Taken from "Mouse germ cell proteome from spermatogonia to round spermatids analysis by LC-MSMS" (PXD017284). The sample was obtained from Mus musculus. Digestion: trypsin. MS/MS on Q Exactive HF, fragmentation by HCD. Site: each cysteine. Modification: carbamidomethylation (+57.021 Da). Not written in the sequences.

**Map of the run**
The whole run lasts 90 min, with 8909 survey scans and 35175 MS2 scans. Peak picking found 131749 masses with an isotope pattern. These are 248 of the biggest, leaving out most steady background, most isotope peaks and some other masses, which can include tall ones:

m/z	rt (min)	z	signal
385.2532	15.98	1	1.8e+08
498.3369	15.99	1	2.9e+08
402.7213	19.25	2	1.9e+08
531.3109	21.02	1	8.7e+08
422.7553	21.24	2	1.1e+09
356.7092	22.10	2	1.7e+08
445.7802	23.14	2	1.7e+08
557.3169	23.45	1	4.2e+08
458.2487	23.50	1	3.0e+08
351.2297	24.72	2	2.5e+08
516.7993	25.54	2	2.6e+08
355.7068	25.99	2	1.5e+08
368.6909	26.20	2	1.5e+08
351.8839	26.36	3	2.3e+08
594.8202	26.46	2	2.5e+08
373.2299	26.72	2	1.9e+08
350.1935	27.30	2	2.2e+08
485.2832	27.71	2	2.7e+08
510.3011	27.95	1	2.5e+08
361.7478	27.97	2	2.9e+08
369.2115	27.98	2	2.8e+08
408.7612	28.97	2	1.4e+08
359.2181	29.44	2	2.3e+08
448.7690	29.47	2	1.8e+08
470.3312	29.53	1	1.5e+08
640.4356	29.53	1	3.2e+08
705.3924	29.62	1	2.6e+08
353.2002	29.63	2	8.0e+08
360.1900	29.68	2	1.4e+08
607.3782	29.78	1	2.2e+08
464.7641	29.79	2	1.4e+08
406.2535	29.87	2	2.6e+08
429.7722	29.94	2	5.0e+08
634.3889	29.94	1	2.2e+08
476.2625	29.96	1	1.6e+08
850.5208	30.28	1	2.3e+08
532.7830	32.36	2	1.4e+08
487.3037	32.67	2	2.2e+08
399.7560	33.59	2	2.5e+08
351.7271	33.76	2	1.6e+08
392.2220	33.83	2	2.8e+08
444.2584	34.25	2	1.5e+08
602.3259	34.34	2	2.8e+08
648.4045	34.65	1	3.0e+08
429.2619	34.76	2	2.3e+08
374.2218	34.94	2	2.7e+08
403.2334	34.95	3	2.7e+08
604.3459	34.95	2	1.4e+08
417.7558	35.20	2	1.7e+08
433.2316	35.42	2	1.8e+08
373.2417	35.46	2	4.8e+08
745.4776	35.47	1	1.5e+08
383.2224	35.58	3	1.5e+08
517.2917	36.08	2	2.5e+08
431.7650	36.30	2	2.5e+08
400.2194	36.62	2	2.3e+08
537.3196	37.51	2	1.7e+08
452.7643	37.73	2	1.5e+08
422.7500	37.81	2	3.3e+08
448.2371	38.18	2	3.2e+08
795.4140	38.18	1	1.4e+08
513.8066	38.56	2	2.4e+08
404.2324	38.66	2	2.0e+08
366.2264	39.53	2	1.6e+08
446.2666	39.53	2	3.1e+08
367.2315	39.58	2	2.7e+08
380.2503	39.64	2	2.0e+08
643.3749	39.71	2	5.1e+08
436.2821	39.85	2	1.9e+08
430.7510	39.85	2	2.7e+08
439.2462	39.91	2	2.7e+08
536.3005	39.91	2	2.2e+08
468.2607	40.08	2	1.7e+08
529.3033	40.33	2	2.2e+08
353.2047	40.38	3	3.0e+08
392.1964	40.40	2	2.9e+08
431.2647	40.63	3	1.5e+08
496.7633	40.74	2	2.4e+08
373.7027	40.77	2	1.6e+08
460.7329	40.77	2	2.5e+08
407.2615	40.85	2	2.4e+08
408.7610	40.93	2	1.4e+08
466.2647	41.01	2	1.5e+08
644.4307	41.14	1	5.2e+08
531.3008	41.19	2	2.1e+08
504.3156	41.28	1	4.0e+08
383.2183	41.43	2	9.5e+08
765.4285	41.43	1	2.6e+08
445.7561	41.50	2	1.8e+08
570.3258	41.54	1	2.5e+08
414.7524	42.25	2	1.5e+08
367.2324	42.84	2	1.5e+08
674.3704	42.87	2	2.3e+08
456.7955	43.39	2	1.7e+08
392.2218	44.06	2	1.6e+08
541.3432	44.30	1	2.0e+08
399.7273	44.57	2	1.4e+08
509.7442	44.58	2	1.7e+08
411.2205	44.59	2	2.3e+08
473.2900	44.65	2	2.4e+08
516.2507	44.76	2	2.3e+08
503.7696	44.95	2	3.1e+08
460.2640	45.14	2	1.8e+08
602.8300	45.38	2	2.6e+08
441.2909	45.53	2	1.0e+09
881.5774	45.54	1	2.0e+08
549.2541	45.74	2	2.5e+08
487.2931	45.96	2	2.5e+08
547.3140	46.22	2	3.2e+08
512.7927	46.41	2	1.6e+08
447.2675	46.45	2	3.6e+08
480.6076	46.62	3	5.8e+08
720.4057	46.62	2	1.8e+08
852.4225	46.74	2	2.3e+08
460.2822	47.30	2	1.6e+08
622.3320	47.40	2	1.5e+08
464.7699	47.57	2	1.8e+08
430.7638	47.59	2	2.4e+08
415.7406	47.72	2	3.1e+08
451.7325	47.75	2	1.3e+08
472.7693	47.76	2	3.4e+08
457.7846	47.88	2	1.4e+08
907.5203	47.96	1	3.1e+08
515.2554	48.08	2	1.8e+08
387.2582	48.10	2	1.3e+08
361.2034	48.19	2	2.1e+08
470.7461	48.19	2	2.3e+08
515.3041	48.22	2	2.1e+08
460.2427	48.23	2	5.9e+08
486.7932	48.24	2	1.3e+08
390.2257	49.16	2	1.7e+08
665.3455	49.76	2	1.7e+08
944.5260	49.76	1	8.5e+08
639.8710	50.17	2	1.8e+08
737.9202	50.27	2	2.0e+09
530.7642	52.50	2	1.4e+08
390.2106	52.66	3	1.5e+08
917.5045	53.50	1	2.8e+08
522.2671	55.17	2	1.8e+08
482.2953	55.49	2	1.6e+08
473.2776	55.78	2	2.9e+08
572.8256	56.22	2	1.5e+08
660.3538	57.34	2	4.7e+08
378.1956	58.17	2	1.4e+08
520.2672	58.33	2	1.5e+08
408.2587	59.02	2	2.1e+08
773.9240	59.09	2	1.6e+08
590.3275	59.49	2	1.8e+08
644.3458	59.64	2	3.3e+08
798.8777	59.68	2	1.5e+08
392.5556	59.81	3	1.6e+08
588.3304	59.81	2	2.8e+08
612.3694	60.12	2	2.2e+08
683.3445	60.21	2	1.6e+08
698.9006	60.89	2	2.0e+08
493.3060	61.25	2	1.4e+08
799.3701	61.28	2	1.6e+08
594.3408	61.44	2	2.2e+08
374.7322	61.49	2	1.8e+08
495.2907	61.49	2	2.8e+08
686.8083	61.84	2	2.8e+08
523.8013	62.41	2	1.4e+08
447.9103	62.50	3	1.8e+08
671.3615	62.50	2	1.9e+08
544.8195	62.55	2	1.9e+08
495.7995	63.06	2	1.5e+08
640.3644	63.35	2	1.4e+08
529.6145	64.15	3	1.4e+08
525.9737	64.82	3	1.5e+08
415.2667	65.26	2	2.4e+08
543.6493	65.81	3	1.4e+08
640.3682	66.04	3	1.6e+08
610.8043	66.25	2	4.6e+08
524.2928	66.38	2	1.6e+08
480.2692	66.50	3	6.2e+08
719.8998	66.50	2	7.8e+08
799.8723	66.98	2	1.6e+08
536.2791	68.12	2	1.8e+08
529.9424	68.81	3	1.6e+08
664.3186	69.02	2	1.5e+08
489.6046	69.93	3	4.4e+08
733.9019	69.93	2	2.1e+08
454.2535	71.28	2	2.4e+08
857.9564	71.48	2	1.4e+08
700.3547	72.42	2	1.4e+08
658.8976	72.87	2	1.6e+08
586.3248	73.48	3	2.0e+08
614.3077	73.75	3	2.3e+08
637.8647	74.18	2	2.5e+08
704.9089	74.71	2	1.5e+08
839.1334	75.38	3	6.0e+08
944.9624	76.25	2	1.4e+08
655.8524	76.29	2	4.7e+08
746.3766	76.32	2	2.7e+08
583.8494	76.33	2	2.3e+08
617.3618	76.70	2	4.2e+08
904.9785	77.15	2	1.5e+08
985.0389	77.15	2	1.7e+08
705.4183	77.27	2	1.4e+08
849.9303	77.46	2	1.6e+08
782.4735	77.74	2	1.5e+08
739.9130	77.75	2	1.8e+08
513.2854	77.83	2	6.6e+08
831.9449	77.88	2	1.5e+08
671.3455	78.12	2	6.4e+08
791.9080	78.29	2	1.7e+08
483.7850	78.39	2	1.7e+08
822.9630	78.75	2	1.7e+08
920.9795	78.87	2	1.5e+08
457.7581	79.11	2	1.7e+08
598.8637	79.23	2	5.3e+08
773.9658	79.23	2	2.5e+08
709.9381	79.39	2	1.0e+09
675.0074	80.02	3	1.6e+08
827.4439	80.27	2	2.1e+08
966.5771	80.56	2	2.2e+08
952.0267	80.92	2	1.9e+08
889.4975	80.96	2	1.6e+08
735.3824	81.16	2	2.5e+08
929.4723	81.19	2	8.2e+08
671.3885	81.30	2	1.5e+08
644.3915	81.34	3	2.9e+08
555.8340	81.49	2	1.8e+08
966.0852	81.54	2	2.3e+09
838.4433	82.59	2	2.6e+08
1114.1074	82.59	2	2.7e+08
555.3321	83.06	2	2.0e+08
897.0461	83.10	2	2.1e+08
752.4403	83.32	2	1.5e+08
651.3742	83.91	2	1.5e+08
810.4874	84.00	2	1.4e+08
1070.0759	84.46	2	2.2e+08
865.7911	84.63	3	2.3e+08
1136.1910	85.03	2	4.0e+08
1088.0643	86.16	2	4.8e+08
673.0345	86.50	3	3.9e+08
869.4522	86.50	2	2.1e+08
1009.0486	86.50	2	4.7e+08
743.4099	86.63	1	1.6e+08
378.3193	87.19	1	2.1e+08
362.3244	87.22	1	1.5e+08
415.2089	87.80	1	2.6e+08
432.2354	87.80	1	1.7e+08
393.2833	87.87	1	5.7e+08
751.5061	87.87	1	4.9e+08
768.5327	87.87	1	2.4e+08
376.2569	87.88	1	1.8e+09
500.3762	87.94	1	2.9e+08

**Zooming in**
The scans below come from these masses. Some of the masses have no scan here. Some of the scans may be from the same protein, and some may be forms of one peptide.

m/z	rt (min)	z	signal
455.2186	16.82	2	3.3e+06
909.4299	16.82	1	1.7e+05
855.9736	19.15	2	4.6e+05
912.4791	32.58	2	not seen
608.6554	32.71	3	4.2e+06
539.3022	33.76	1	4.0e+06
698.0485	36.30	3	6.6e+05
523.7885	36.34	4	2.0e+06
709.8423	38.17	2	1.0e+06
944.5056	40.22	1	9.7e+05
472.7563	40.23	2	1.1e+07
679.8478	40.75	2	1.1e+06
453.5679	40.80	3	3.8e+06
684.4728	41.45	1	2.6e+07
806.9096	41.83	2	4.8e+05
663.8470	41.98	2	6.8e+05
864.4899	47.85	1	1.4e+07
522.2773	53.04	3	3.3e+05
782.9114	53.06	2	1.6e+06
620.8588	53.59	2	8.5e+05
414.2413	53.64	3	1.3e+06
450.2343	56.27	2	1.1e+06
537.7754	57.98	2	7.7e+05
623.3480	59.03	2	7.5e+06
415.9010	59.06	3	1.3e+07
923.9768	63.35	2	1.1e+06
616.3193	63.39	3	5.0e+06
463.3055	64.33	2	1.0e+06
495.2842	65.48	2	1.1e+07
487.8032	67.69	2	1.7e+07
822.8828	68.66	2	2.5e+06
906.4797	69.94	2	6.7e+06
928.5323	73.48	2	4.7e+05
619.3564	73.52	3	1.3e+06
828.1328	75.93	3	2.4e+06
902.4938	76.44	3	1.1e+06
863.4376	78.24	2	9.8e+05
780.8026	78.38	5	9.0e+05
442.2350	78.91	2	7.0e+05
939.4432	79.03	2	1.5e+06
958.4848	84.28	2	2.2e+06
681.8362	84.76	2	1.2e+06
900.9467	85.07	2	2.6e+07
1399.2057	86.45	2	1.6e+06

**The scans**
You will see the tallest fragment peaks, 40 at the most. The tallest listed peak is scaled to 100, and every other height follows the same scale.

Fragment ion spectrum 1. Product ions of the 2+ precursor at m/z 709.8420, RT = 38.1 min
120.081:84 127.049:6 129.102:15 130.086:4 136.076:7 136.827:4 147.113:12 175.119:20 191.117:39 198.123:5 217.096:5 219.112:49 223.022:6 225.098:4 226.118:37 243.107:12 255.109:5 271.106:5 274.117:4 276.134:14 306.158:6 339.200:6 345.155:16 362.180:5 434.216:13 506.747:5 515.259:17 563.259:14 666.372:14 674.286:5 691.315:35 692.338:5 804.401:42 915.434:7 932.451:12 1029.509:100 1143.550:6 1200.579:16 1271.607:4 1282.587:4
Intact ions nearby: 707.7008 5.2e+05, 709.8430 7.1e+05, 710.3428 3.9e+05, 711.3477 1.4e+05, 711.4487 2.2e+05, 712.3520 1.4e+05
Shortlist:
* FAGNPQLQEQMR [0.99]
Protein: Ubiquilin-1 (Ubqln1, Q8R317)
Peaks accounted for: 1029.509 is y8, 120.081 is F immonium, 219.112 is b2, 804.401 is y6, 191.117 is a2, 226.118 is internal PQ, 691.315 is y5, 175.119 is y1, 515.259 is y8++, 1200.579 is y10, 276.134 is b3, 563.259 is y4, 434.216 is y3, 932.451 is y7, 243.107 is internal AGN, 915.434 is y7-NH3, 1143.550 is y9, 339.200 is internal PQL, 306.158 is y2, 506.747 is y8-NH3++, 674.286 is y5-NH3, 198.123 is internal PQ-CO, 1271.607 is y11

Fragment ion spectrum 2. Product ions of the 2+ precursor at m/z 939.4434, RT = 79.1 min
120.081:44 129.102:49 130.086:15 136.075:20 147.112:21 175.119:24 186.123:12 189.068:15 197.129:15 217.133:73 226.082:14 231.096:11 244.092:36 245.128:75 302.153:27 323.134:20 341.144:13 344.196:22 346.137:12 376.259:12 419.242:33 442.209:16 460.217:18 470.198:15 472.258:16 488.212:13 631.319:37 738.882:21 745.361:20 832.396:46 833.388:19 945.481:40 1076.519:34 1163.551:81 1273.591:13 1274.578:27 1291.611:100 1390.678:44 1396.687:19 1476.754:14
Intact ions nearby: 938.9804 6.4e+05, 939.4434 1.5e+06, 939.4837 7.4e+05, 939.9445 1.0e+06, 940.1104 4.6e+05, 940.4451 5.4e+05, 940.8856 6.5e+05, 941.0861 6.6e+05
Shortlist:
* ENPFVQSMLSNPDLMR [0.99]
Protein: Ubiquilin-1 (Ubqln1, Q8R317) (or a close relative)
Peaks accounted for: 1291.611 is y11, 1163.551 is y10, 245.128 is internal PF, 217.133 is internal PF-CO, 832.396 is y7, 120.081 is F immonium, 1390.678 is y12, 945.481 is y8, 631.319 is y5, 244.092 is b2, 1076.519 is y9, 419.242 is y3, 1274.578 is y11-NH3, 175.119 is y1, 344.196 is internal PFV, 745.361 is y6, 323.134 is b3-H2O, 460.217 is a4, 470.198 is b4-H2O, 226.082 is b2-H2O, 341.144 is b3, 488.212 is b4, 1273.591 is y11-H2O

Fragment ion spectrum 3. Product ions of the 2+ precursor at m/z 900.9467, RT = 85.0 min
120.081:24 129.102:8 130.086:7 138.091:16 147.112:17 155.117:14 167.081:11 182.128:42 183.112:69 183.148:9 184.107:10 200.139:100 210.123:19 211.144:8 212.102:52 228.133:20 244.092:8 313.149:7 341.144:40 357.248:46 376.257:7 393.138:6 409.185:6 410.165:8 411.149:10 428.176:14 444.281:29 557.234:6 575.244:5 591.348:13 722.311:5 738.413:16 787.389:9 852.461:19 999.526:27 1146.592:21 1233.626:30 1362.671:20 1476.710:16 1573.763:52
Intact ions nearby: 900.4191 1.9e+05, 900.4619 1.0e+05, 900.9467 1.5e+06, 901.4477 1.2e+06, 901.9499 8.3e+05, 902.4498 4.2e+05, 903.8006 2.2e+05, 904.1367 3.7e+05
Shortlist:
* QVPNESFFNFFSPLK [0.99]
Protein: Nucleosome assembly protein 1-like 4 (Nap1l4, Q78ZA7)
Peaks accounted for: 200.139 is a2, 1573.763 is y13, 212.102 is internal PN, 357.248 is y3, 341.144 is internal PNE, 1233.626 is y10, 444.281 is y4, 999.526 is y8, 120.081 is F immonium, 1146.592 is y9, 1362.671 is y11, 228.133 is b2, 852.461 is y7, 210.123 is b2-H2O, 147.112 is y1, 1476.710 is y12, 738.413 is y6, 428.176 is internal PNES, 591.348 is y5, 184.107 is internal PN-CO, 183.148 is internal PL-CO, 787.389 is y13++, 129.102 is y1-H2O, 244.092 is internal NE, 211.144 is internal PL, 130.086 is y1-NH3, 409.185 is internal FFN, 575.244 is internal PNESF, 722.311 is internal PNESFF

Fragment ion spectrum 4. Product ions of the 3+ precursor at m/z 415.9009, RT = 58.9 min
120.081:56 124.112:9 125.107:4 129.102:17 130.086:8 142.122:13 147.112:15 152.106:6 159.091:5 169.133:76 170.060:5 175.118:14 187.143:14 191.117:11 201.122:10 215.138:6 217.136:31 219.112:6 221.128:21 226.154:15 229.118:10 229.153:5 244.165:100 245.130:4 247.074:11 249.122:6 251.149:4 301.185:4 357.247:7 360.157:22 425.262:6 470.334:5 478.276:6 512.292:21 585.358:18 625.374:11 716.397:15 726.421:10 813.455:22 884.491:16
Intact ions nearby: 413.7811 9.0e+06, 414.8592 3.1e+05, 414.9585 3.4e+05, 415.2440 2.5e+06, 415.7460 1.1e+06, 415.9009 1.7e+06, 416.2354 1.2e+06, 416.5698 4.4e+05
Shortlist:
* LTFASTLSHLR [0.99]
Protein: DNA-directed RNA polymerase II subunit RPB2 (Polr2b, Q8CFI7)
Peaks accounted for: 120.081 is F immonium, 813.455 is y7, 512.292 is y4, 884.491 is y8, 716.397 is b7-H2O, 175.118 is y1, 187.143 is a2, 625.374 is y5, 726.421 is y6, 215.138 is b2, 425.262 is y3
Another precursor seems to contribute: LMDLLPK (2+, m/z 415.24): 147.112 is y1, 244.165 is y2, 245.130 is b2, 357.247 is y3, 360.157 is b3, 470.334 is y4, 585.358 is y5

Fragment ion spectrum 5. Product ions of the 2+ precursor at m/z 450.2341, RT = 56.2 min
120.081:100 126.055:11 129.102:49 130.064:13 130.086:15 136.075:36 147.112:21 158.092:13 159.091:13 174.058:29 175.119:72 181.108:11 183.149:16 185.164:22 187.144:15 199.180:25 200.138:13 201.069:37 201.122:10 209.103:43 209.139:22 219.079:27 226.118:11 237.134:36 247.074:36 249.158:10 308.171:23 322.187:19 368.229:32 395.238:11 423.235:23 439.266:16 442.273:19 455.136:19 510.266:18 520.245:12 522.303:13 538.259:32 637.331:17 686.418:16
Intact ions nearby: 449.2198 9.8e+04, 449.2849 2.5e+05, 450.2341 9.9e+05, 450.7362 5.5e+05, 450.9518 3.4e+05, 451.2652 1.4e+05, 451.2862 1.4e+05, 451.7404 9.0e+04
Shortlist:
* MDTLAHVL [0.55]
Protein: DNA-directed RNA polymerase II subunit RPB2 (Polr2b, Q8CFI7), if the peptide is right
Peaks accounted for: 247.074 is b2, 368.229 is y3, 219.079 is a2, 439.266 is y4

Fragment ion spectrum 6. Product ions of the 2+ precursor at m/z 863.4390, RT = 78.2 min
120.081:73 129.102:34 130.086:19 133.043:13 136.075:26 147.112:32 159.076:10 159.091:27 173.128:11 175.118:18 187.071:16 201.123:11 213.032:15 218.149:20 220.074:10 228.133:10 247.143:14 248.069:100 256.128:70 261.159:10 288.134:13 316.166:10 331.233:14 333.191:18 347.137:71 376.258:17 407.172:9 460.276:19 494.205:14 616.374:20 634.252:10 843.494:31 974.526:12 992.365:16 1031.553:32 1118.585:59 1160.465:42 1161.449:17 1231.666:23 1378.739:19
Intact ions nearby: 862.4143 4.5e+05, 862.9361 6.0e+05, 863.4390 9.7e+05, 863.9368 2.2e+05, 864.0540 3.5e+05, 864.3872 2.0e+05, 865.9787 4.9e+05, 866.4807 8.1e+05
Shortlist:
* SCVFLSGMGGLGVEIAK selected as M+1 [0.99]
Protein: Ubiquitin-like modifier-activating enzyme 6 (Uba6, Q8C7R4)
Peaks accounted for: 248.069 is b2, 120.081 is F immonium, 347.137 is b3, 1118.585 is y12, 129.102 is y1-H2O, 1031.553 is y11, 147.112 is y1, 843.494 is y9, 1231.666 is y13, 218.149 is y2, 130.086 is y1-NH3, 460.276 is y4, 1378.739 is y14, 247.143 is internal VF, 494.205 is b4, 331.233 is y3, 133.043 is C(cam) immonium, 974.526 is y10, 201.123 is y2-NH3, 220.074 is a2, 228.133 is internal GGL, 261.159 is internal FL, 407.172 is internal CVF

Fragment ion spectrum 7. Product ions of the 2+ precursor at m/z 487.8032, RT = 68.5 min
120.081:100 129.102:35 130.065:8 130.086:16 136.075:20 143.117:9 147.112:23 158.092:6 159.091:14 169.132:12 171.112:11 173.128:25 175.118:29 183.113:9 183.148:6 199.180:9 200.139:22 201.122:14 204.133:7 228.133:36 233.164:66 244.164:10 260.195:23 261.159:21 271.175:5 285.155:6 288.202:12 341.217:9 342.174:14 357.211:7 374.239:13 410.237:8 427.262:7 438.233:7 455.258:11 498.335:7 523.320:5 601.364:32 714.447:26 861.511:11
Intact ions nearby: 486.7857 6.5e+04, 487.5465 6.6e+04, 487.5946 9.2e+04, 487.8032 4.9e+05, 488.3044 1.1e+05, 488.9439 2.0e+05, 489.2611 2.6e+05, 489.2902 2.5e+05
Shortlist:
* IFIGGLNIK [0.99]
Protein: RNA-binding motif protein, Y chromosome, family 9 (Rbmyf9, Q60990) (or a close relative)
Peaks accounted for: 120.081 is F immonium, 233.164 is a2, 228.133 is internal LN, 129.102 is y1-H2O, 601.364 is b6, 714.447 is y7, 147.112 is y1, 260.195 is y2, 200.139 is internal LN-CO, 261.159 is b2, 130.086 is y1-NH3, 342.174 is internal GGLN, 374.239 is b3, 861.511 is y8, 171.112 is internal IG, 244.164 is y4++, 341.217 is internal LNI, 143.117 is internal IG-CO, 357.211 is y3-NH3, 285.155 is internal GLN

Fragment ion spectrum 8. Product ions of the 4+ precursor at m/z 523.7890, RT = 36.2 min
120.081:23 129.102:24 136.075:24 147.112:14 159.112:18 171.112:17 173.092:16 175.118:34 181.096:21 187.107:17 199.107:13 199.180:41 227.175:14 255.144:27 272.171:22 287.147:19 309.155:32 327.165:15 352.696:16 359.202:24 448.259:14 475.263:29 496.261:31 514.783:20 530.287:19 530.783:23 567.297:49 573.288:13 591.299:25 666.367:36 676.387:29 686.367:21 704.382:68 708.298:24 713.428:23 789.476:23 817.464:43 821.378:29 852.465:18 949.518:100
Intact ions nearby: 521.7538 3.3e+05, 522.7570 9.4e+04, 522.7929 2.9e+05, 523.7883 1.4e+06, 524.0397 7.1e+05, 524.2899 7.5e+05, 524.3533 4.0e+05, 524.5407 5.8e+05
Shortlist:
* EHRPALLPTQPSVVAHSPR [0.99]
Protein: RNA-binding protein 33 (Rbm33, Q9CXK9)
Peaks accounted for: 949.518 is y9, 704.382 is b6, 567.297 is y5, 817.464 is b7, 199.180 is internal LL-CO, 666.367 is y6, 175.118 is y1, 309.155 is internal PTQ-H2O, 496.261 is y4, 475.263 is y9++, 676.387 is a6, 255.144 is y2-NH3, 591.299 is b5, 359.202 is y3, 530.783 is y10-NH3++, 789.476 is a7, 272.171 is y2, 181.096 is internal PT-H2O, 686.367 is b6-H2O, 530.287 is y10-H2O++, 287.147 is b5-H2O++, 852.465 is y8, 159.112 is internal SV-CO, 171.112 is internal VA, 187.107 is internal SV, 352.696 is b6++, 327.165 is internal PTQ, 227.175 is internal LL, 199.107 is internal PT, 573.288 is b5-H2O

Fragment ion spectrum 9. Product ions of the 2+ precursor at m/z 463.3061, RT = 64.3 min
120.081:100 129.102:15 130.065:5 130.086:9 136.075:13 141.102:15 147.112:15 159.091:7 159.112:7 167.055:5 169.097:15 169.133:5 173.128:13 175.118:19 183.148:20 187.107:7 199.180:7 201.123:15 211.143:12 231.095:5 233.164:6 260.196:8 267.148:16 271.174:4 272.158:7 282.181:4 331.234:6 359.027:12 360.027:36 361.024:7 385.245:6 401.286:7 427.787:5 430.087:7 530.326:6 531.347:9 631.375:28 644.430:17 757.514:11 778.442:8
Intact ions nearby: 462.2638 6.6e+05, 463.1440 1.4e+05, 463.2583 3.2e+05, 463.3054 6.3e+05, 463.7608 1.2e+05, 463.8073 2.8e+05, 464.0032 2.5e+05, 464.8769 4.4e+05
Shortlist:
* APLISIALK [0.99]
Protein: Phosphoglucomutase-1 (Pgm1, Q9D0F9)
Peaks accounted for: 644.430 is y6, 141.102 is a2, 169.097 is b2, 147.112 is y1, 129.102 is y1-H2O, 757.514 is y7, 531.347 is y5, 130.086 is y1-NH3, 260.196 is y2, 272.158 is internal SIA, 331.234 is y3, 385.245 is internal ISIA, 427.787 is y8++, 282.181 is b3

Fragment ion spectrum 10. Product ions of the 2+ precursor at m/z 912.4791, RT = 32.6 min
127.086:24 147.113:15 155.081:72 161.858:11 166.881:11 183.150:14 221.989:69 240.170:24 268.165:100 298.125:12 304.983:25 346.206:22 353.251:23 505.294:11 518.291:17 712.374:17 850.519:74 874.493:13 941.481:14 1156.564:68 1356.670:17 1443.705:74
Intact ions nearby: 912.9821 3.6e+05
Shortlist:
* GPLLSTVSQTQGHTAAQK [0.99]
Protein: Kinesin-like protein KIFC1 (Kifc1, Q9QWT9)
Peaks accounted for: 268.165 is b3, 1443.705 is y14, 155.081 is b2, 1156.564 is y11, 127.086 is a2, 240.170 is a3, 346.206 is y3, 518.291 is y5, 1356.670 is y13, 712.374 is y7, 147.113 is y1, 941.481 is y9

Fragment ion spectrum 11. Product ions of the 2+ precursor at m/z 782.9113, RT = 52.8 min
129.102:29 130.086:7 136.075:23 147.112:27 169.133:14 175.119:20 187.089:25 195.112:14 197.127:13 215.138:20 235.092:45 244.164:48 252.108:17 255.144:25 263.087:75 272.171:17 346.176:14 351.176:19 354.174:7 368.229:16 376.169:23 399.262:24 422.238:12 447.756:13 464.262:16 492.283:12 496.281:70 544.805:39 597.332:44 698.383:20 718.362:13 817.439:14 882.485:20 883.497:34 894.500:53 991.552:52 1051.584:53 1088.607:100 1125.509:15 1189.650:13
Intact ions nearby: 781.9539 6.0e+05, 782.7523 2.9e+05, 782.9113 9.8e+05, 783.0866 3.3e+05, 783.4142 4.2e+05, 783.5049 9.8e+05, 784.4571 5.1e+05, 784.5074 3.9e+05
Shortlist:
* MMLTPPPVTPQQPK [0.99]
Protein: RNA-binding protein 33 (Rbm33, Q9CXK9)
Peaks accounted for: 1088.607 is y10, 263.087 is b2, 496.281 is y9++, 894.500 is y8, 991.552 is y9, 244.164 is y2, 235.092 is a2, 597.332 is y5, 544.805 is y10++, 129.102 is y1-H2O, 147.112 is y1, 376.169 is b3, 215.138 is internal LT, 698.383 is y6, 195.112 is internal PP, 346.176 is internal MLT, 169.133 is internal PV-CO, 447.756 is y8++, 197.127 is internal PV, 1189.650 is y11, 492.283 is internal PPPVT, 354.174 is internal PQQ, 130.086 is y1-NH3

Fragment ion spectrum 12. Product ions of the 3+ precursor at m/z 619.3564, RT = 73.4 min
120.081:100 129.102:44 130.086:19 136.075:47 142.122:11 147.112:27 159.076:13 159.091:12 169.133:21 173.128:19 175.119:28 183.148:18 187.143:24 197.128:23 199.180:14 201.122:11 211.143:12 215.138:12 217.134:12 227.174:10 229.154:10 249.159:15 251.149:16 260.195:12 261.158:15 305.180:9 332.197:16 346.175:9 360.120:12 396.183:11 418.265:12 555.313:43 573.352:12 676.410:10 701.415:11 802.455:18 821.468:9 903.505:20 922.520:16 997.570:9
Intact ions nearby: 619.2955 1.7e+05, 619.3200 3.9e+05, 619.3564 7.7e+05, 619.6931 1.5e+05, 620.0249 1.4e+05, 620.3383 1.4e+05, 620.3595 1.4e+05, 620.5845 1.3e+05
Shortlist:
* ITTVVQHTFQGLILASK [0.90]
Protein: Centromere protein H (Cenph, Q9QYM8)
Peaks accounted for: 120.081 is F immonium, 129.102 is y1-H2O, 147.112 is y1, 187.143 is a2, 197.128 is b2-H2O, 130.086 is y1-NH3, 215.138 is b2, 418.265 is y4, 201.122 is y4-NH3++, 821.468 is y15++, 305.180 is y3

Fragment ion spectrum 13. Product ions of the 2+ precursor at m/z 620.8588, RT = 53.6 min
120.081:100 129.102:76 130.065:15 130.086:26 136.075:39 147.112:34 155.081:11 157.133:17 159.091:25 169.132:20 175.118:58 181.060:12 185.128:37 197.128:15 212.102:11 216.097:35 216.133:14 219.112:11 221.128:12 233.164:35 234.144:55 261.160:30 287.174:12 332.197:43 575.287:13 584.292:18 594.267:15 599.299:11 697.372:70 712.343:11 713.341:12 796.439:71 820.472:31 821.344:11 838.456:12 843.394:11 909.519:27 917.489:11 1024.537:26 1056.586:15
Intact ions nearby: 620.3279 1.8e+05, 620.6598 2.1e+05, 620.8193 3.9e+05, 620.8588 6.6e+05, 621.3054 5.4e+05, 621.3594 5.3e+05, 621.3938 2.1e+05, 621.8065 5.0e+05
Shortlist:
* LAFLVGQSIHR [0.99]
Protein: Piwi-like protein 1 (Piwil1, Q9JMB7)
Peaks accounted for: 120.081 is F immonium, 796.439 is y7, 697.372 is y6, 175.118 is y1, 332.197 is b3, 185.128 is b2, 909.519 is y8, 157.133 is a2, 1056.586 is y9

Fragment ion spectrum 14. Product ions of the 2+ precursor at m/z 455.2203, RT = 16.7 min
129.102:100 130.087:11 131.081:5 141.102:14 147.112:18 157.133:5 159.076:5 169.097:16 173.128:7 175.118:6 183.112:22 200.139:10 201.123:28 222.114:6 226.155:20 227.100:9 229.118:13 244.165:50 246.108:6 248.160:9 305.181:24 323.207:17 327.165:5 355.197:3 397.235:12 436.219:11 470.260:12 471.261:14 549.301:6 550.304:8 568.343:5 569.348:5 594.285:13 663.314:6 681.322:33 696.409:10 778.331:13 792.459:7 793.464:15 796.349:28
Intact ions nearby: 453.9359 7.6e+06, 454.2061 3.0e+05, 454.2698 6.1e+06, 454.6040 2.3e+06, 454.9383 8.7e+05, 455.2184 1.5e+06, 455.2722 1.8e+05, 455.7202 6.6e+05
Shortlist:
* LDSGTMGTK [0.99]
Protein: Ubiquitin-like modifier-activating enzyme 6 (Uba6, Q8C7R4)
Peaks accounted for: 129.102 is y1-H2O, 681.322 is y7, 201.123 is a2, 796.349 is y8, 305.181 is y3, 147.112 is y1, 229.118 is b2, 778.331 is y8-H2O, 594.285 is y6, 130.087 is y1-NH3, 436.219 is y4, 248.160 is y2, 246.108 is internal SGT, 663.314 is y7-H2O

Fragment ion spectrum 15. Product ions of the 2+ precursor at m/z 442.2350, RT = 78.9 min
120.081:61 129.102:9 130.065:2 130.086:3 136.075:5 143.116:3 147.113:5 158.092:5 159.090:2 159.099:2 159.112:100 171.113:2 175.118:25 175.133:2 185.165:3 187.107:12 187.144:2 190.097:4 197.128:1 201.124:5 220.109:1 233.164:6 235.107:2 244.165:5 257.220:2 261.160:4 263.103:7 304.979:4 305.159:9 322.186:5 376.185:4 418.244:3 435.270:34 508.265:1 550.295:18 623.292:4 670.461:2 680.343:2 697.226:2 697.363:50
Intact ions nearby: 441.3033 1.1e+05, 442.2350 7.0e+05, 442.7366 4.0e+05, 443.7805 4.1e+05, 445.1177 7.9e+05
Shortlist:
* SVFDLFR [0.99]
Protein: HCLS1-associated protein X-1 (Hax1, O35387)
Peaks accounted for: 159.112 is a2, 120.081 is F immonium, 697.363 is y5, 435.270 is y3, 175.118 is y1, 550.295 is y4, 187.107 is b2, 305.159 is y2-NH3, 263.103 is internal FD, 233.164 is internal LF-CO, 322.186 is y2, 158.092 is y1-NH3, 376.185 is internal FDL, 261.160 is internal LF, 418.244 is y3-NH3, 235.107 is internal FD-CO, 680.343 is y5-NH3

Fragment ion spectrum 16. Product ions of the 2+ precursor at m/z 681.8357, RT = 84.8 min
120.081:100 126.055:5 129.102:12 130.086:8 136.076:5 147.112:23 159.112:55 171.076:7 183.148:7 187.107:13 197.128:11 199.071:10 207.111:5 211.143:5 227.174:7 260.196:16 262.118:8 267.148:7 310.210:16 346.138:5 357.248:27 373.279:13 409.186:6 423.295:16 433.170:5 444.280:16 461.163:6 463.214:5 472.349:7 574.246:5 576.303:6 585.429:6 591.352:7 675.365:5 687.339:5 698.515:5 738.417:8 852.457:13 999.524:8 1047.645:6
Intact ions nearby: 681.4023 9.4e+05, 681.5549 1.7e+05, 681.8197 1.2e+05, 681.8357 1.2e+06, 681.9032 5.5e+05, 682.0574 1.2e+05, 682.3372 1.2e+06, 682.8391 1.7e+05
Compared with scan 3, the neutral mass is about 438.22 Da lighter. Recurring here: that scan's y1, y3, y4, y5, y6, y7 and y8.
Shortlist:
* ESFFNFFSPLK [0.99]
Protein: Nucleosome assembly protein 1-like 4 (Nap1l4, Q78ZA7)
Peaks accounted for: 120.081 is F immonium, 357.248 is y3, 147.112 is y1, 260.196 is y2, 444.280 is y4, 852.457 is y7, 129.102 is y1-H2O, 199.071 is b2-H2O, 738.417 is y6, 130.086 is y1-NH3, 999.524 is y8, 262.118 is internal FN, 591.352 is y5, 183.148 is internal PL-CO, 409.186 is internal FFN, 346.138 is b3-H2O, 211.143 is internal PL

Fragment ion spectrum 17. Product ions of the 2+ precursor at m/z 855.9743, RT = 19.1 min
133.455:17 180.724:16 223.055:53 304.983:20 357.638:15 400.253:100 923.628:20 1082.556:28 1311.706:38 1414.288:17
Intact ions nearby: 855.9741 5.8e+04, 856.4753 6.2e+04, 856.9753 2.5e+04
Shortlist:
* VTSLQGRPQDTKPGVK [0.60]
Protein: RNA-binding protein 33 (Rbm33, Q9CXK9), if the peptide is right
Peaks accounted for: 400.253 is y4, 1311.706 is b12, 1082.556 is b10

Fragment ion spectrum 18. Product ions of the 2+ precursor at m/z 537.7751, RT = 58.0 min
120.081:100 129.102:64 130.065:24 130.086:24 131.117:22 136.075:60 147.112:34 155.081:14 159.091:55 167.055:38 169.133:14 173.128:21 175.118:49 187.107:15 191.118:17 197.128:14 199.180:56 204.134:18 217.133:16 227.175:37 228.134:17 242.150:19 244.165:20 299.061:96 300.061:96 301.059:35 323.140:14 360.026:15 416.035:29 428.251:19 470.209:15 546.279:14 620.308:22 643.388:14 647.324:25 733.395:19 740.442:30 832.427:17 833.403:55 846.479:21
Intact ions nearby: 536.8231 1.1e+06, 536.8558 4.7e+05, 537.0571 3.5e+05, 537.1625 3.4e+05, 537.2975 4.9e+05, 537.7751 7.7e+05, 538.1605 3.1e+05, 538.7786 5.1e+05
Shortlist:
* LQWTWQGR [0.98]
Protein: Cullin-7 (Cul7, Q8VE73)
Peaks accounted for: 159.091 is W immonium, 833.403 is y6, 175.118 is y1, 647.324 is y5, 242.150 is b2, 546.279 is y4

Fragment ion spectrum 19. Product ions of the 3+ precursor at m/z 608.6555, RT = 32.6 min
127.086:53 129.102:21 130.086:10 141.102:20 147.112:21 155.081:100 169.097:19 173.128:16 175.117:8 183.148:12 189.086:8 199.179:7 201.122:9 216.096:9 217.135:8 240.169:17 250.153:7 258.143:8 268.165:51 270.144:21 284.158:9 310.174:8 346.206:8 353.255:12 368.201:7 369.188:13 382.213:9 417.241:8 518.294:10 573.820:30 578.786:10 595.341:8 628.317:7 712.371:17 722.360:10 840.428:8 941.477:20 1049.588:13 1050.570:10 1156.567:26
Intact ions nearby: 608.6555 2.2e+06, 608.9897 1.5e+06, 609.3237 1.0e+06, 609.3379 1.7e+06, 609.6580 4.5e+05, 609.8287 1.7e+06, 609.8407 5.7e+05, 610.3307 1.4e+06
Same neutral mass as scan 10, in a different charge state and at about the same time. Shared peaks include scan 10's b2, b3, y1, y3, y5, y7, y9 and y11.
Shortlist:
* GPLLSTVSQTQGHTAAQK [0.99]
Protein: Kinesin-like protein KIFC1 (Kifc1, Q9QWT9)
Peaks accounted for: 155.081 is b2, 127.086 is a2, 268.165 is b3, 1156.567 is y11, 147.112 is y1, 129.102 is y1-H2O, 941.477 is y9, 712.371 is y7, 240.169 is a3, 173.128 is internal LS-CO, 518.294 is y5, 722.360 is y14++, 578.786 is y11++, 130.086 is y1-NH3, 216.096 is internal SQ, 201.122 is internal LS, 840.428 is y8, 258.143 is y2-NH3, 346.206 is y3, 189.086 is internal ST, 417.241 is y4, 628.317 is y12++, 250.153 is b3-H2O

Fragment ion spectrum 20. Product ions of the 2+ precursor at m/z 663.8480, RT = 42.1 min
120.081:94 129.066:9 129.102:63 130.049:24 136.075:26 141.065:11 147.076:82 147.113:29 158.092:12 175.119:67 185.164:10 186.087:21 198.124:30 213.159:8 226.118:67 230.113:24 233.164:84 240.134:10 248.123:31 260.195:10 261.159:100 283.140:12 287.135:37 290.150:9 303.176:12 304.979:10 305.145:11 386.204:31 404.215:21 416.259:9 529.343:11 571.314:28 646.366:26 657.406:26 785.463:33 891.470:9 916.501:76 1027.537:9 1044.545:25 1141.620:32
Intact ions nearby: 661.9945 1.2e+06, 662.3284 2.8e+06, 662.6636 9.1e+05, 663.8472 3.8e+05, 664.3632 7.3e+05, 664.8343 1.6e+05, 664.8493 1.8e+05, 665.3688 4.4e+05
Shortlist:
* ANPQMQQLIQR [0.99]
Protein: Ubiquilin-1 (Ubqln1, Q8R317) (or a close relative)
Peaks accounted for: 916.501 is y7, 175.119 is y1, 785.463 is y6, 1141.620 is y9, 571.314 is y9++, 657.406 is y5, 1044.545 is y8, 186.087 is b2, 303.176 is y2, 283.140 is b3, 158.092 is a2, 529.343 is y4, 416.259 is y3, 1027.537 is y8-NH3

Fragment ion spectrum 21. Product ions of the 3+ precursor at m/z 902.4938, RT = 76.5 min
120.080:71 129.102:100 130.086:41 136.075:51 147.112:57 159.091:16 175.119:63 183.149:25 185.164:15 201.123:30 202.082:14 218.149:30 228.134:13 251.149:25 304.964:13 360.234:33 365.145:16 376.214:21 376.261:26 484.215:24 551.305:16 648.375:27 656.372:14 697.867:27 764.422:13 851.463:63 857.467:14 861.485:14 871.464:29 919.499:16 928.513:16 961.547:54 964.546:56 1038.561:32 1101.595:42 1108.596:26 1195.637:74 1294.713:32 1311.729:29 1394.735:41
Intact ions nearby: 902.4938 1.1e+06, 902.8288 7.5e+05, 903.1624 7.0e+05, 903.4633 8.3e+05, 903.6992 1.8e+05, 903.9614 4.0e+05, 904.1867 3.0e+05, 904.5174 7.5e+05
Shortlist:
* RPPSPIKFDLNEPLHLSFLQSAAK [0.90]
Protein: Ubiquitin-like modifier-activating enzyme 6 (Uba6, Q8C7R4)
Peaks accounted for: 129.102 is y1-H2O, 120.080 is F immonium, 851.463 is y8, 147.112 is y1, 964.546 is y9, 1101.595 is y10, 130.086 is y1-NH3, 1394.735 is b12, 1038.561 is b9, 1294.713 is y12-NH3, 218.149 is y2, 201.123 is y2-NH3, 871.464 is b15++, 1311.729 is y12, 648.375 is b6, 697.867 is b12++, 251.149 is internal LH, 376.214 is y4, 551.305 is y10++, 919.499 is b16-NH3++, 656.372 is y12++, 764.422 is y7, 228.134 is internal LN

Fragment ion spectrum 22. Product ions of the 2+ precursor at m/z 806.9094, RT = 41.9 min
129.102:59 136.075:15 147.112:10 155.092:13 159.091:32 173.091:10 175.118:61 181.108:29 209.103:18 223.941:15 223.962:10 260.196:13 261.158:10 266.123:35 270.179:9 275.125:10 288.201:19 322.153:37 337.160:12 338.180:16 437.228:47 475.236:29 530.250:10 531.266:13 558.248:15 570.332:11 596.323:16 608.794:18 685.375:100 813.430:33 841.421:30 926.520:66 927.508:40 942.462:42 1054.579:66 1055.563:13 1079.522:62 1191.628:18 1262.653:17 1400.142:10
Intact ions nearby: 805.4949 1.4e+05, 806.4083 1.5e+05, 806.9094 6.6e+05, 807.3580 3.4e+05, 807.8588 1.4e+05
Shortlist:
* WYAHQLQPIHYR selected as M+1 [0.99]
Protein: MAP kinase-activating death domain protein (Madd, Q80U28)
Peaks accounted for: 685.375 is y5, 1054.579 is y8, 926.520 is y7, 175.118 is y1, 322.153 is a2, 266.123 is internal HQ, 813.430 is y6, 159.091 is W immonium, 181.108 is internal AH-CO, 475.236 is y3, 1191.628 is y9, 209.103 is internal AH, 1262.653 is y10, 596.323 is y9++, 338.180 is y2, 558.248 is b4, 136.075 is Y immonium, 337.160 is internal AHQ, 530.250 is a4

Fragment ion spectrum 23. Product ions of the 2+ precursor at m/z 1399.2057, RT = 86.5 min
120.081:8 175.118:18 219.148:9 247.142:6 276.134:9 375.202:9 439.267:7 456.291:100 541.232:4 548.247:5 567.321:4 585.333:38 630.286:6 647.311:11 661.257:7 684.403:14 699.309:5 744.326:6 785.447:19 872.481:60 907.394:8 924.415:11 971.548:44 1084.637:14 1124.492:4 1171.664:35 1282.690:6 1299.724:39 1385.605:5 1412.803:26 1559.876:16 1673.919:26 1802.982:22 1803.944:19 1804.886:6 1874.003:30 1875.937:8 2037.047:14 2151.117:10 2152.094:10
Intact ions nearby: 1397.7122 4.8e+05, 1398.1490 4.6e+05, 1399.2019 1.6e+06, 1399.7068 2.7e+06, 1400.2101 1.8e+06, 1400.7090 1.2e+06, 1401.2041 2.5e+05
Shortlist:
* VFQSNANYAENFIQSIVSTVEPALR [0.99]
Protein: Phosphoglucomutase-1 (Pgm1, Q9D0F9)
Peaks accounted for: 456.291 is y4, 872.481 is y8, 971.548 is y9, 1299.724 is y12, 585.333 is y5, 1171.664 is y11, 1874.003 is y17, 1412.803 is y13, 1673.919 is y15, 785.447 is y7, 175.118 is y1, 1559.876 is y14, 1084.637 is y10, 2037.047 is y18, 684.403 is y6, 647.311 is b6, 924.415 is b8, 2151.117 is y19, 375.202 is b3, 276.134 is internal FQ, 219.148 is a2, 120.081 is F immonium, 907.394 is b8-NH3, 439.267 is y4-NH3, 744.326 is b7-NH3, 630.286 is b6-NH3, 1282.690 is y12-NH3, 247.142 is b2, 1385.605 is b12, 1124.492 is b10, 567.321 is y5-H2O

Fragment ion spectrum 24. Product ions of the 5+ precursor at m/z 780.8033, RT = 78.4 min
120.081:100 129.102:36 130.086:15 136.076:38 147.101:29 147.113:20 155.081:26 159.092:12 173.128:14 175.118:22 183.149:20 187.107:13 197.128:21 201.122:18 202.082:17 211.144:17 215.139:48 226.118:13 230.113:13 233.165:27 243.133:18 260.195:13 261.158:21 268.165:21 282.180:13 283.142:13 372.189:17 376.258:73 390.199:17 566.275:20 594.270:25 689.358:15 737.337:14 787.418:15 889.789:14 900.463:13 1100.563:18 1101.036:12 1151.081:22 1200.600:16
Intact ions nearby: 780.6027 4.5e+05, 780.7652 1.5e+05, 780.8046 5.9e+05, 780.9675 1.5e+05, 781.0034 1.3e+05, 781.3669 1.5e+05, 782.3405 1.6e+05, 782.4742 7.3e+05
Shortlist:
* EIFISNITQANPGIVTCLESHPHKLETGQFLTFR selected as M+2 [0.60]
Protein: Ubiquitin-like modifier-activating enzyme 6 (Uba6, Q8C7R4), if the peptide is right
Peaks accounted for: 120.081 is F immonium, 215.139 is a2, 1151.081 is y19++, 175.118 is y1, 268.165 is internal PGI, 243.133 is b2, 1100.563 is y18++, 390.199 is b3, 372.189 is b3-H2O, 1200.600 is y20++, 787.418 is y13++, 889.789 is y23+++, 900.463 is b8-H2O

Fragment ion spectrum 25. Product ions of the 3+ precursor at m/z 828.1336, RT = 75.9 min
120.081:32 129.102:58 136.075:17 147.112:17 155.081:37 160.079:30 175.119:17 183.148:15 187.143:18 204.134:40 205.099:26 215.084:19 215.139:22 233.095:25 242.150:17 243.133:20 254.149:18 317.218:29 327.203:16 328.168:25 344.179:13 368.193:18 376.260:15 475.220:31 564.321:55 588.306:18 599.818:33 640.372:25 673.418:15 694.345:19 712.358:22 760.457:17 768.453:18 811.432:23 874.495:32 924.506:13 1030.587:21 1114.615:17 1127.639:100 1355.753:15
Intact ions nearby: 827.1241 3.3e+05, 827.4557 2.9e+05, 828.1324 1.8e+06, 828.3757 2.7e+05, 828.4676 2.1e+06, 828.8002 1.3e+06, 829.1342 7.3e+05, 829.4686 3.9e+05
Shortlist:
* MTLELKPLSTLQPGVNSGTVVLGK [0.99]
Protein: Tetratricopeptide repeat protein 5 (Ttc5, Q99LG4)
Peaks accounted for: 1127.639 is y12, 129.102 is y1-H2O, 564.321 is y12++, 204.134 is y2, 155.081 is internal PG, 874.495 is y9, 475.220 is b4, 317.218 is y3, 205.099 is a2, 328.168 is b3-H2O, 233.095 is b2, 215.139 is internal TL, 1030.587 is y11, 243.133 is internal LE, 215.084 is b2-H2O, 368.193 is internal PGVN, 254.149 is internal PGV, 588.306 is b5, 187.143 is internal TL-CO, 242.150 is internal LQ, 1114.615 is b10, 147.112 is y1, 760.457 is y8, 673.418 is y7, 1355.753 is b12, 344.179 is internal TLE

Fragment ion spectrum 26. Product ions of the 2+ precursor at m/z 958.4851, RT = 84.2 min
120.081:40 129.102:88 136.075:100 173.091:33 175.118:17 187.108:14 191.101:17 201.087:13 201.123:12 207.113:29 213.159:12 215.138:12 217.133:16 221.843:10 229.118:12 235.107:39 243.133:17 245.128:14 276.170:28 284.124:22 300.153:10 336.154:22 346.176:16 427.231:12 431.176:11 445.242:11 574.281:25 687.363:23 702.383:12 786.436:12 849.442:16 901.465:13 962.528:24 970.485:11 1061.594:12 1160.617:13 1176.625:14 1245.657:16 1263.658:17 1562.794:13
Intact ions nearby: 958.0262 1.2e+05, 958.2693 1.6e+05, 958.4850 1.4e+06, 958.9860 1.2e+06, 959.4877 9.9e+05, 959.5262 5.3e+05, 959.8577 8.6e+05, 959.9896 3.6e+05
Shortlist:
* FKPFTVEIVDSVEAYAT [0.99]
Protein: Phosphoglucomutase-1 (Pgm1, Q9D0F9)
Peaks accounted for: 136.075 is Y immonium, 120.081 is F immonium, 235.107 is internal AY, 173.091 is y2-H2O, 207.113 is internal AY-CO, 276.170 is b2, 574.281 is internal PFTVE, 962.528 is b8, 687.363 is internal PFTVEI, 336.154 is y3-H2O, 191.101 is y2, 243.133 is internal EI, 1263.658 is b11, 1245.657 is b11-H2O, 849.442 is b7, 217.133 is internal PF-CO, 346.176 is internal PFT, 187.108 is internal SV, 245.128 is internal PF, 1176.625 is b10, 201.087 is internal EA, 1562.794 is b14, 229.118 is internal VE, 702.383 is b6-H2O, 1061.594 is b9, 215.138 is internal EI-CO, 201.123 is internal TV, 213.159 is internal IV, 445.242 is internal PFTV, 431.176 is internal DSVE, 300.153 is internal VEA

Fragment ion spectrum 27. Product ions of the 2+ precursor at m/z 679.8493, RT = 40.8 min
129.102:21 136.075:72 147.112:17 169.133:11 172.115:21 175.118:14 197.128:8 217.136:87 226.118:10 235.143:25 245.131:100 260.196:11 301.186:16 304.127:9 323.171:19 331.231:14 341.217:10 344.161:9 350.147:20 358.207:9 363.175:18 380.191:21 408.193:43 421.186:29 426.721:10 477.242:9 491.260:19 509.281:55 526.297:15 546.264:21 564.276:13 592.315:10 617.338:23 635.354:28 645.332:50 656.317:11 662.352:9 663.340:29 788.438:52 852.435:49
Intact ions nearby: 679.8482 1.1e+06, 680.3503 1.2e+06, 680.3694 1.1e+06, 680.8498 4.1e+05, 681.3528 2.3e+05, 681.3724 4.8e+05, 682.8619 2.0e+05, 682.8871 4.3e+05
Shortlist:
* MLYVPVM[+15.9949]PGHAK [0.99]
Protein: Ubiquitin-like modifier-activating enzyme 6 (Uba6, Q8C7R4)
Peaks accounted for: 245.131 is b2, 217.136 is a2, 136.075 is Y immonium, 509.281 is y5, 788.438 is y8-CH4SO, 852.435 is y8, 408.193 is b3, 129.102 is y1-H2O, 363.175 is internal PGHA, 147.112 is y1, 169.133 is internal VP-CO, 656.317 is y6, 426.721 is y8++, 592.315 is y6-CH4SO, 344.161 is internal PVM[+15.9949], 197.128 is internal VP

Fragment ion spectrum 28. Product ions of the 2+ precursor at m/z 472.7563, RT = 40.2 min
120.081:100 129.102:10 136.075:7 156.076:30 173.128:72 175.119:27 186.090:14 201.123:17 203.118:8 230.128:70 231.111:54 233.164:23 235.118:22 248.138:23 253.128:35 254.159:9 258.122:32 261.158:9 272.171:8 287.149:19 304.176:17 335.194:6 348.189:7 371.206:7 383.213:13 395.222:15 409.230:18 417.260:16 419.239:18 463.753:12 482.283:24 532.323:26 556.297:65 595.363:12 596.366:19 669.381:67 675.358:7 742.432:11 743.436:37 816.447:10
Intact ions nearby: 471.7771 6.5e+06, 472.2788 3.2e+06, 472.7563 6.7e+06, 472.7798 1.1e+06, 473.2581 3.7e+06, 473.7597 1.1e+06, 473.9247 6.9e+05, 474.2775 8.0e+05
Shortlist:
* QFLFRPH [0.99]
Protein: Ubiquitin-like modifier-activating enzyme 6 (Uba6, Q8C7R4)
Peaks accounted for: 120.081 is F immonium, 669.381 is y5, 556.297 is y4, 253.128 is y2, 258.122 is b2-H2O, 156.076 is y1, 248.138 is a2, 233.164 is internal FL-CO, 235.118 is y2-H2O, 409.230 is y3, 304.176 is internal FR, 417.260 is internal LFR, 395.222 is b6++, 463.753 is precursor-H2O++, 816.447 is y6, 254.159 is internal RP, 261.158 is internal FL, 371.206 is b3-H2O, 675.358 is b5-NH3, 335.194 is y5++

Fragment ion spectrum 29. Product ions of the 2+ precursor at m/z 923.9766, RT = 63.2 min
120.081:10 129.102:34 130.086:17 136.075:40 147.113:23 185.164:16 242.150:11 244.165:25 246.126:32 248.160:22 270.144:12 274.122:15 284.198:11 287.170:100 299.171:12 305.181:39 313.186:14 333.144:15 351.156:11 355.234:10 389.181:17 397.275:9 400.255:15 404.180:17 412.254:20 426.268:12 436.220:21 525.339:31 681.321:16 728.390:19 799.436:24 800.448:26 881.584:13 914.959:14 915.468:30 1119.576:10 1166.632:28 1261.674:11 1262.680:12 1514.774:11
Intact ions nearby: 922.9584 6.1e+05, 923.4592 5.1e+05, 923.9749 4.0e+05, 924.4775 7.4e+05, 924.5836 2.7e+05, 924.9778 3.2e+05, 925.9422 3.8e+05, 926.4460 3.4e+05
Against scan 14, this peptide measures about 937.51 Da heavier. The peaks in common include scan 14's y1, y2, y3, y4 and y7. Shifted by that mass: that scan's b2 to 1166.632 (b10 here).
Shortlist:
* CLANLRPLLDSGTMGTK [0.90]
Protein: Ubiquitin-like modifier-activating enzyme 6 (Uba6, Q8C7R4)
Peaks accounted for: 287.170 is y3-H2O, 305.181 is y3, 129.102 is y1-H2O, 246.126 is a2, 915.468 is precursor-NH3++, 1166.632 is b10, 147.113 is y1, 248.160 is y2, 436.220 is y4, 412.254 is internal LANL, 728.390 is b6, 130.086 is y1-NH3, 681.321 is y7, 274.122 is b2, 299.171 is internal LAN, 1119.576 is y11

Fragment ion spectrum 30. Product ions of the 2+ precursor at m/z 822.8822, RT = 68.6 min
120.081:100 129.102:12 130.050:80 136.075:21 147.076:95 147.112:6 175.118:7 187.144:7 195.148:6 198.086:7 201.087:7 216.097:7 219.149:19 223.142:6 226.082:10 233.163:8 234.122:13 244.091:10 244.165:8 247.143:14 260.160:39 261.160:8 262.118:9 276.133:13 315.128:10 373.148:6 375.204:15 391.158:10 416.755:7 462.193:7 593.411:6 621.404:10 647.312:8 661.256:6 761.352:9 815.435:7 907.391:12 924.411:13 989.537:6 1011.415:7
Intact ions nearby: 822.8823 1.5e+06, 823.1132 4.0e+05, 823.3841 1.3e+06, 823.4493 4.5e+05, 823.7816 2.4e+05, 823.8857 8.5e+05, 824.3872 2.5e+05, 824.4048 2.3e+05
Compared with scan 23, this peptide measures about 1152.65 Da lighter. Recurring here: scan 23's b2, b3, b6 and b8. Moved by the same mass: that scan's y12 to 147.076 (y1 here), y13 to 260.160 (y2 here).
Shortlist:
* VFQSNANYAENFIQ [0.99]
Protein: Phosphoglucomutase-1 (Pgm1, Q9D0F9)
Peaks accounted for: 120.081 is F immonium, 147.076 is y1, 130.050 is y1-NH3, 260.160 is y2, 136.075 is Y immonium, 219.149 is a2, 375.204 is b3, 247.143 is b2, 234.122 is internal NF-CO, 276.133 is internal FQ, 924.411 is b8, 907.391 is b8-NH3, 244.091 is internal EN, 315.128 is internal AEN, 391.158 is internal ENF, 226.082 is internal EN-H2O, 761.352 is b7, 262.118 is internal NF, 261.160 is internal FI, 233.163 is internal FI-CO, 647.312 is b6, 201.087 is internal AE, 216.097 is internal QS, 198.086 is internal QS-H2O, 373.148 is internal ENF-H2O

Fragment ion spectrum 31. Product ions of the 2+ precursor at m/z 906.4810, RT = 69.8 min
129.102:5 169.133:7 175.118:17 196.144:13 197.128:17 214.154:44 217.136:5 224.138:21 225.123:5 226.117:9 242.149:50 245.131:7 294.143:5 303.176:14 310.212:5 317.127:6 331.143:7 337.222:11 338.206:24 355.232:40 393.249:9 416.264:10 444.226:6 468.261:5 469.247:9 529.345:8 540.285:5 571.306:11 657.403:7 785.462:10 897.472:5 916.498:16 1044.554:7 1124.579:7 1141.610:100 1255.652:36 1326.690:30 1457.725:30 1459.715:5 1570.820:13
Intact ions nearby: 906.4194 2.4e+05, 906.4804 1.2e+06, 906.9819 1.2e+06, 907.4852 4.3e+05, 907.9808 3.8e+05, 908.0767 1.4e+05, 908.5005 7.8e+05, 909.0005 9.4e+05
Relative to scan 20, this peptide measures about 485.27 Da heavier. The peaks in common include scan 20's y3, y4, y5, y6, y7, y8, y9 and y9++.
Shortlist:
* QLIMANPQMQQLIQR [0.99]
Protein: Ubiquilin-1 (Ubqln1, Q8R317) (or a close relative)
Peaks accounted for: 1141.610 is y9, 242.149 is b2, 214.154 is a2, 355.232 is b3, 1255.652 is y10, 1457.725 is y12, 1326.690 is y11, 338.206 is b3-NH3, 224.138 is b2-H2O, 175.118 is y1, 916.498 is y7, 303.176 is y2, 1570.820 is y13, 337.222 is b3-H2O, 571.306 is y9++, 416.264 is y3, 785.462 is y6, 469.247 is b4-NH3, 226.117 is internal PQ, 529.345 is y4, 657.403 is y5, 1124.579 is y9-NH3, 245.131 is internal IM, 1044.554 is y8, 317.127 is internal MAN, 897.472 is precursor-H2O++, 225.123 is b2-NH3, 468.261 is b4-H2O, 217.136 is internal IM-CO, 540.285 is b5-NH3

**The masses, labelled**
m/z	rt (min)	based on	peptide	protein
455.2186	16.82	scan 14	LDSGTMGTK	Uba6
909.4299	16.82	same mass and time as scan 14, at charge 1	LDSGTMGTK	Uba6
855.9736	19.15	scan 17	VTSLQGRPQDTKPGVK (uncertain)	Rbm33, if the peptide is right
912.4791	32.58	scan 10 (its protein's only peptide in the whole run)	GPLLSTVSQTQGHTAAQK	Kifc1 (rests on one peptide)
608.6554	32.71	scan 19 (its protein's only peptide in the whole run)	GPLLSTVSQTQGHTAAQK	Kifc1 (rests on one peptide)
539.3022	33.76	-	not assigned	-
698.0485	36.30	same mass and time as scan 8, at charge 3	EHRPALLPTQPSVVAHSPR	Rbm33
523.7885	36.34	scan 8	EHRPALLPTQPSVVAHSPR	Rbm33
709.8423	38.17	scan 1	FAGNPQLQEQMR	Ubqln1
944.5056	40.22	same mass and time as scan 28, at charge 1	QFLFRPH	Uba6
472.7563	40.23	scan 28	QFLFRPH	Uba6
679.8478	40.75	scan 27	MLYVPVM[+15.9949]PGHAK	Uba6
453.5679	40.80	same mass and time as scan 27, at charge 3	MLYVPVM[+15.9949]PGHAK	Uba6
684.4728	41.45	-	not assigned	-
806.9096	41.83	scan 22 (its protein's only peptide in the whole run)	WYAHQLQPIHYR selected as M+1	Madd (rests on one peptide)
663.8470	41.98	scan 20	ANPQMQQLIQR	Ubqln1 (or a close relative)
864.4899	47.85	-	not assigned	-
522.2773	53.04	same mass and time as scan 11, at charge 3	MMLTPPPVTPQQPK	Rbm33
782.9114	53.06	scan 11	MMLTPPPVTPQQPK	Rbm33
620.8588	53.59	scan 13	LAFLVGQSIHR	Piwil1
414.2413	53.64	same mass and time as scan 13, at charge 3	LAFLVGQSIHR	Piwil1
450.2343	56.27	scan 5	MDTLAHVL (uncertain)	Polr2b, if the peptide is right
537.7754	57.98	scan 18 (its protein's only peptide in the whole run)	LQWTWQGR	Cul7 (rests on one peptide)
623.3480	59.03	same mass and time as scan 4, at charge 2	LTFASTLSHLR	Polr2b
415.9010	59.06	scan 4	LTFASTLSHLR	Polr2b
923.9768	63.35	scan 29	CLANLRPLLDSGTMGTK	Uba6
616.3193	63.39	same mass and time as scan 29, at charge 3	CLANLRPLLDSGTMGTK	Uba6
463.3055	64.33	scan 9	APLISIALK	Pgm1
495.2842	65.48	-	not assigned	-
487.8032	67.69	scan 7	IFIGGLNIK	Rbmyf9 (or a close relative)
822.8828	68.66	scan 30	VFQSNANYAENFIQ	Pgm1
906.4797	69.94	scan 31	QLIMANPQMQQLIQR	Ubqln1 (or a close relative)
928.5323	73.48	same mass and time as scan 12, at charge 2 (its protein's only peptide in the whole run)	ITTVVQHTFQGLILASK	Cenph (rests on one peptide)
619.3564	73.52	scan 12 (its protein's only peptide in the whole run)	ITTVVQHTFQGLILASK	Cenph (rests on one peptide)
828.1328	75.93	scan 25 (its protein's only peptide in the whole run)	MTLELKPLSTLQPGVNSGTVVLGK	Ttc5 (rests on one peptide)
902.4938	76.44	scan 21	RPPSPIKFDLNEPLHLSFLQSAAK	Uba6
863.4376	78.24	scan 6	SCVFLSGMGGLGVEIAK selected as M+1	Uba6
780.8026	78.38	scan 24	EIFISNITQANPGIVTCLESHPHKLETGQFLTFR selected as M+2 (uncertain)	Uba6, if the peptide is right
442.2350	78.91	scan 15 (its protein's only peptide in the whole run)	SVFDLFR	Hax1 (rests on one peptide)
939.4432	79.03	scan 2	ENPFVQSMLSNPDLMR	Ubqln1 (or a close relative)
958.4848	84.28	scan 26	FKPFTVEIVDSVEAYAT	Pgm1
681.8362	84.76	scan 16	ESFFNFFSPLK	Nap1l4
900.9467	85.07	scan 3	QVPNESFFNFFSPLK	Nap1l4
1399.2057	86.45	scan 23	VFQSNANYAENFIQSIVSTVEPALR	Pgm1

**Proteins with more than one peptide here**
- Scans 1, 2, 20 and 31: 4 peptides of Ubiquilin-1 (Ubqln1, Q8R317). These scans cover residues 182-212 and 418-429 of its 582 residues. 3 of the peptides could also come from a close relative.
- Scans 3 and 16: 2 peptides of Nucleosome assembly protein 1-like 4 (Nap1l4, Q78ZA7). These scans cover residues 283-297 of its 375 residues.
- Scans 6, 14, 21, 27, 28 and 29: 6 peptides of Ubiquitin-like modifier-activating enzyme 6 (Uba6, Q8C7R4). These scans cover residues 62-78, 509-515, 581-597, 740-763 and 992-1003 of its 1053 residues. Scan 24 may belong here too.
- Scans 8 and 11: 2 peptides of RNA-binding protein 33 (Rbm33, Q9CXK9). These scans cover residues 341-359 and 420-433 of its 1231 residues. Scan 17 may belong here too.
- Scans 9, 23, 26 and 30: 4 peptides of Phosphoglucomutase-1 (Pgm1, Q9D0F9). These scans cover residues 28-52, 181-197 and 537-545 of its 562 residues.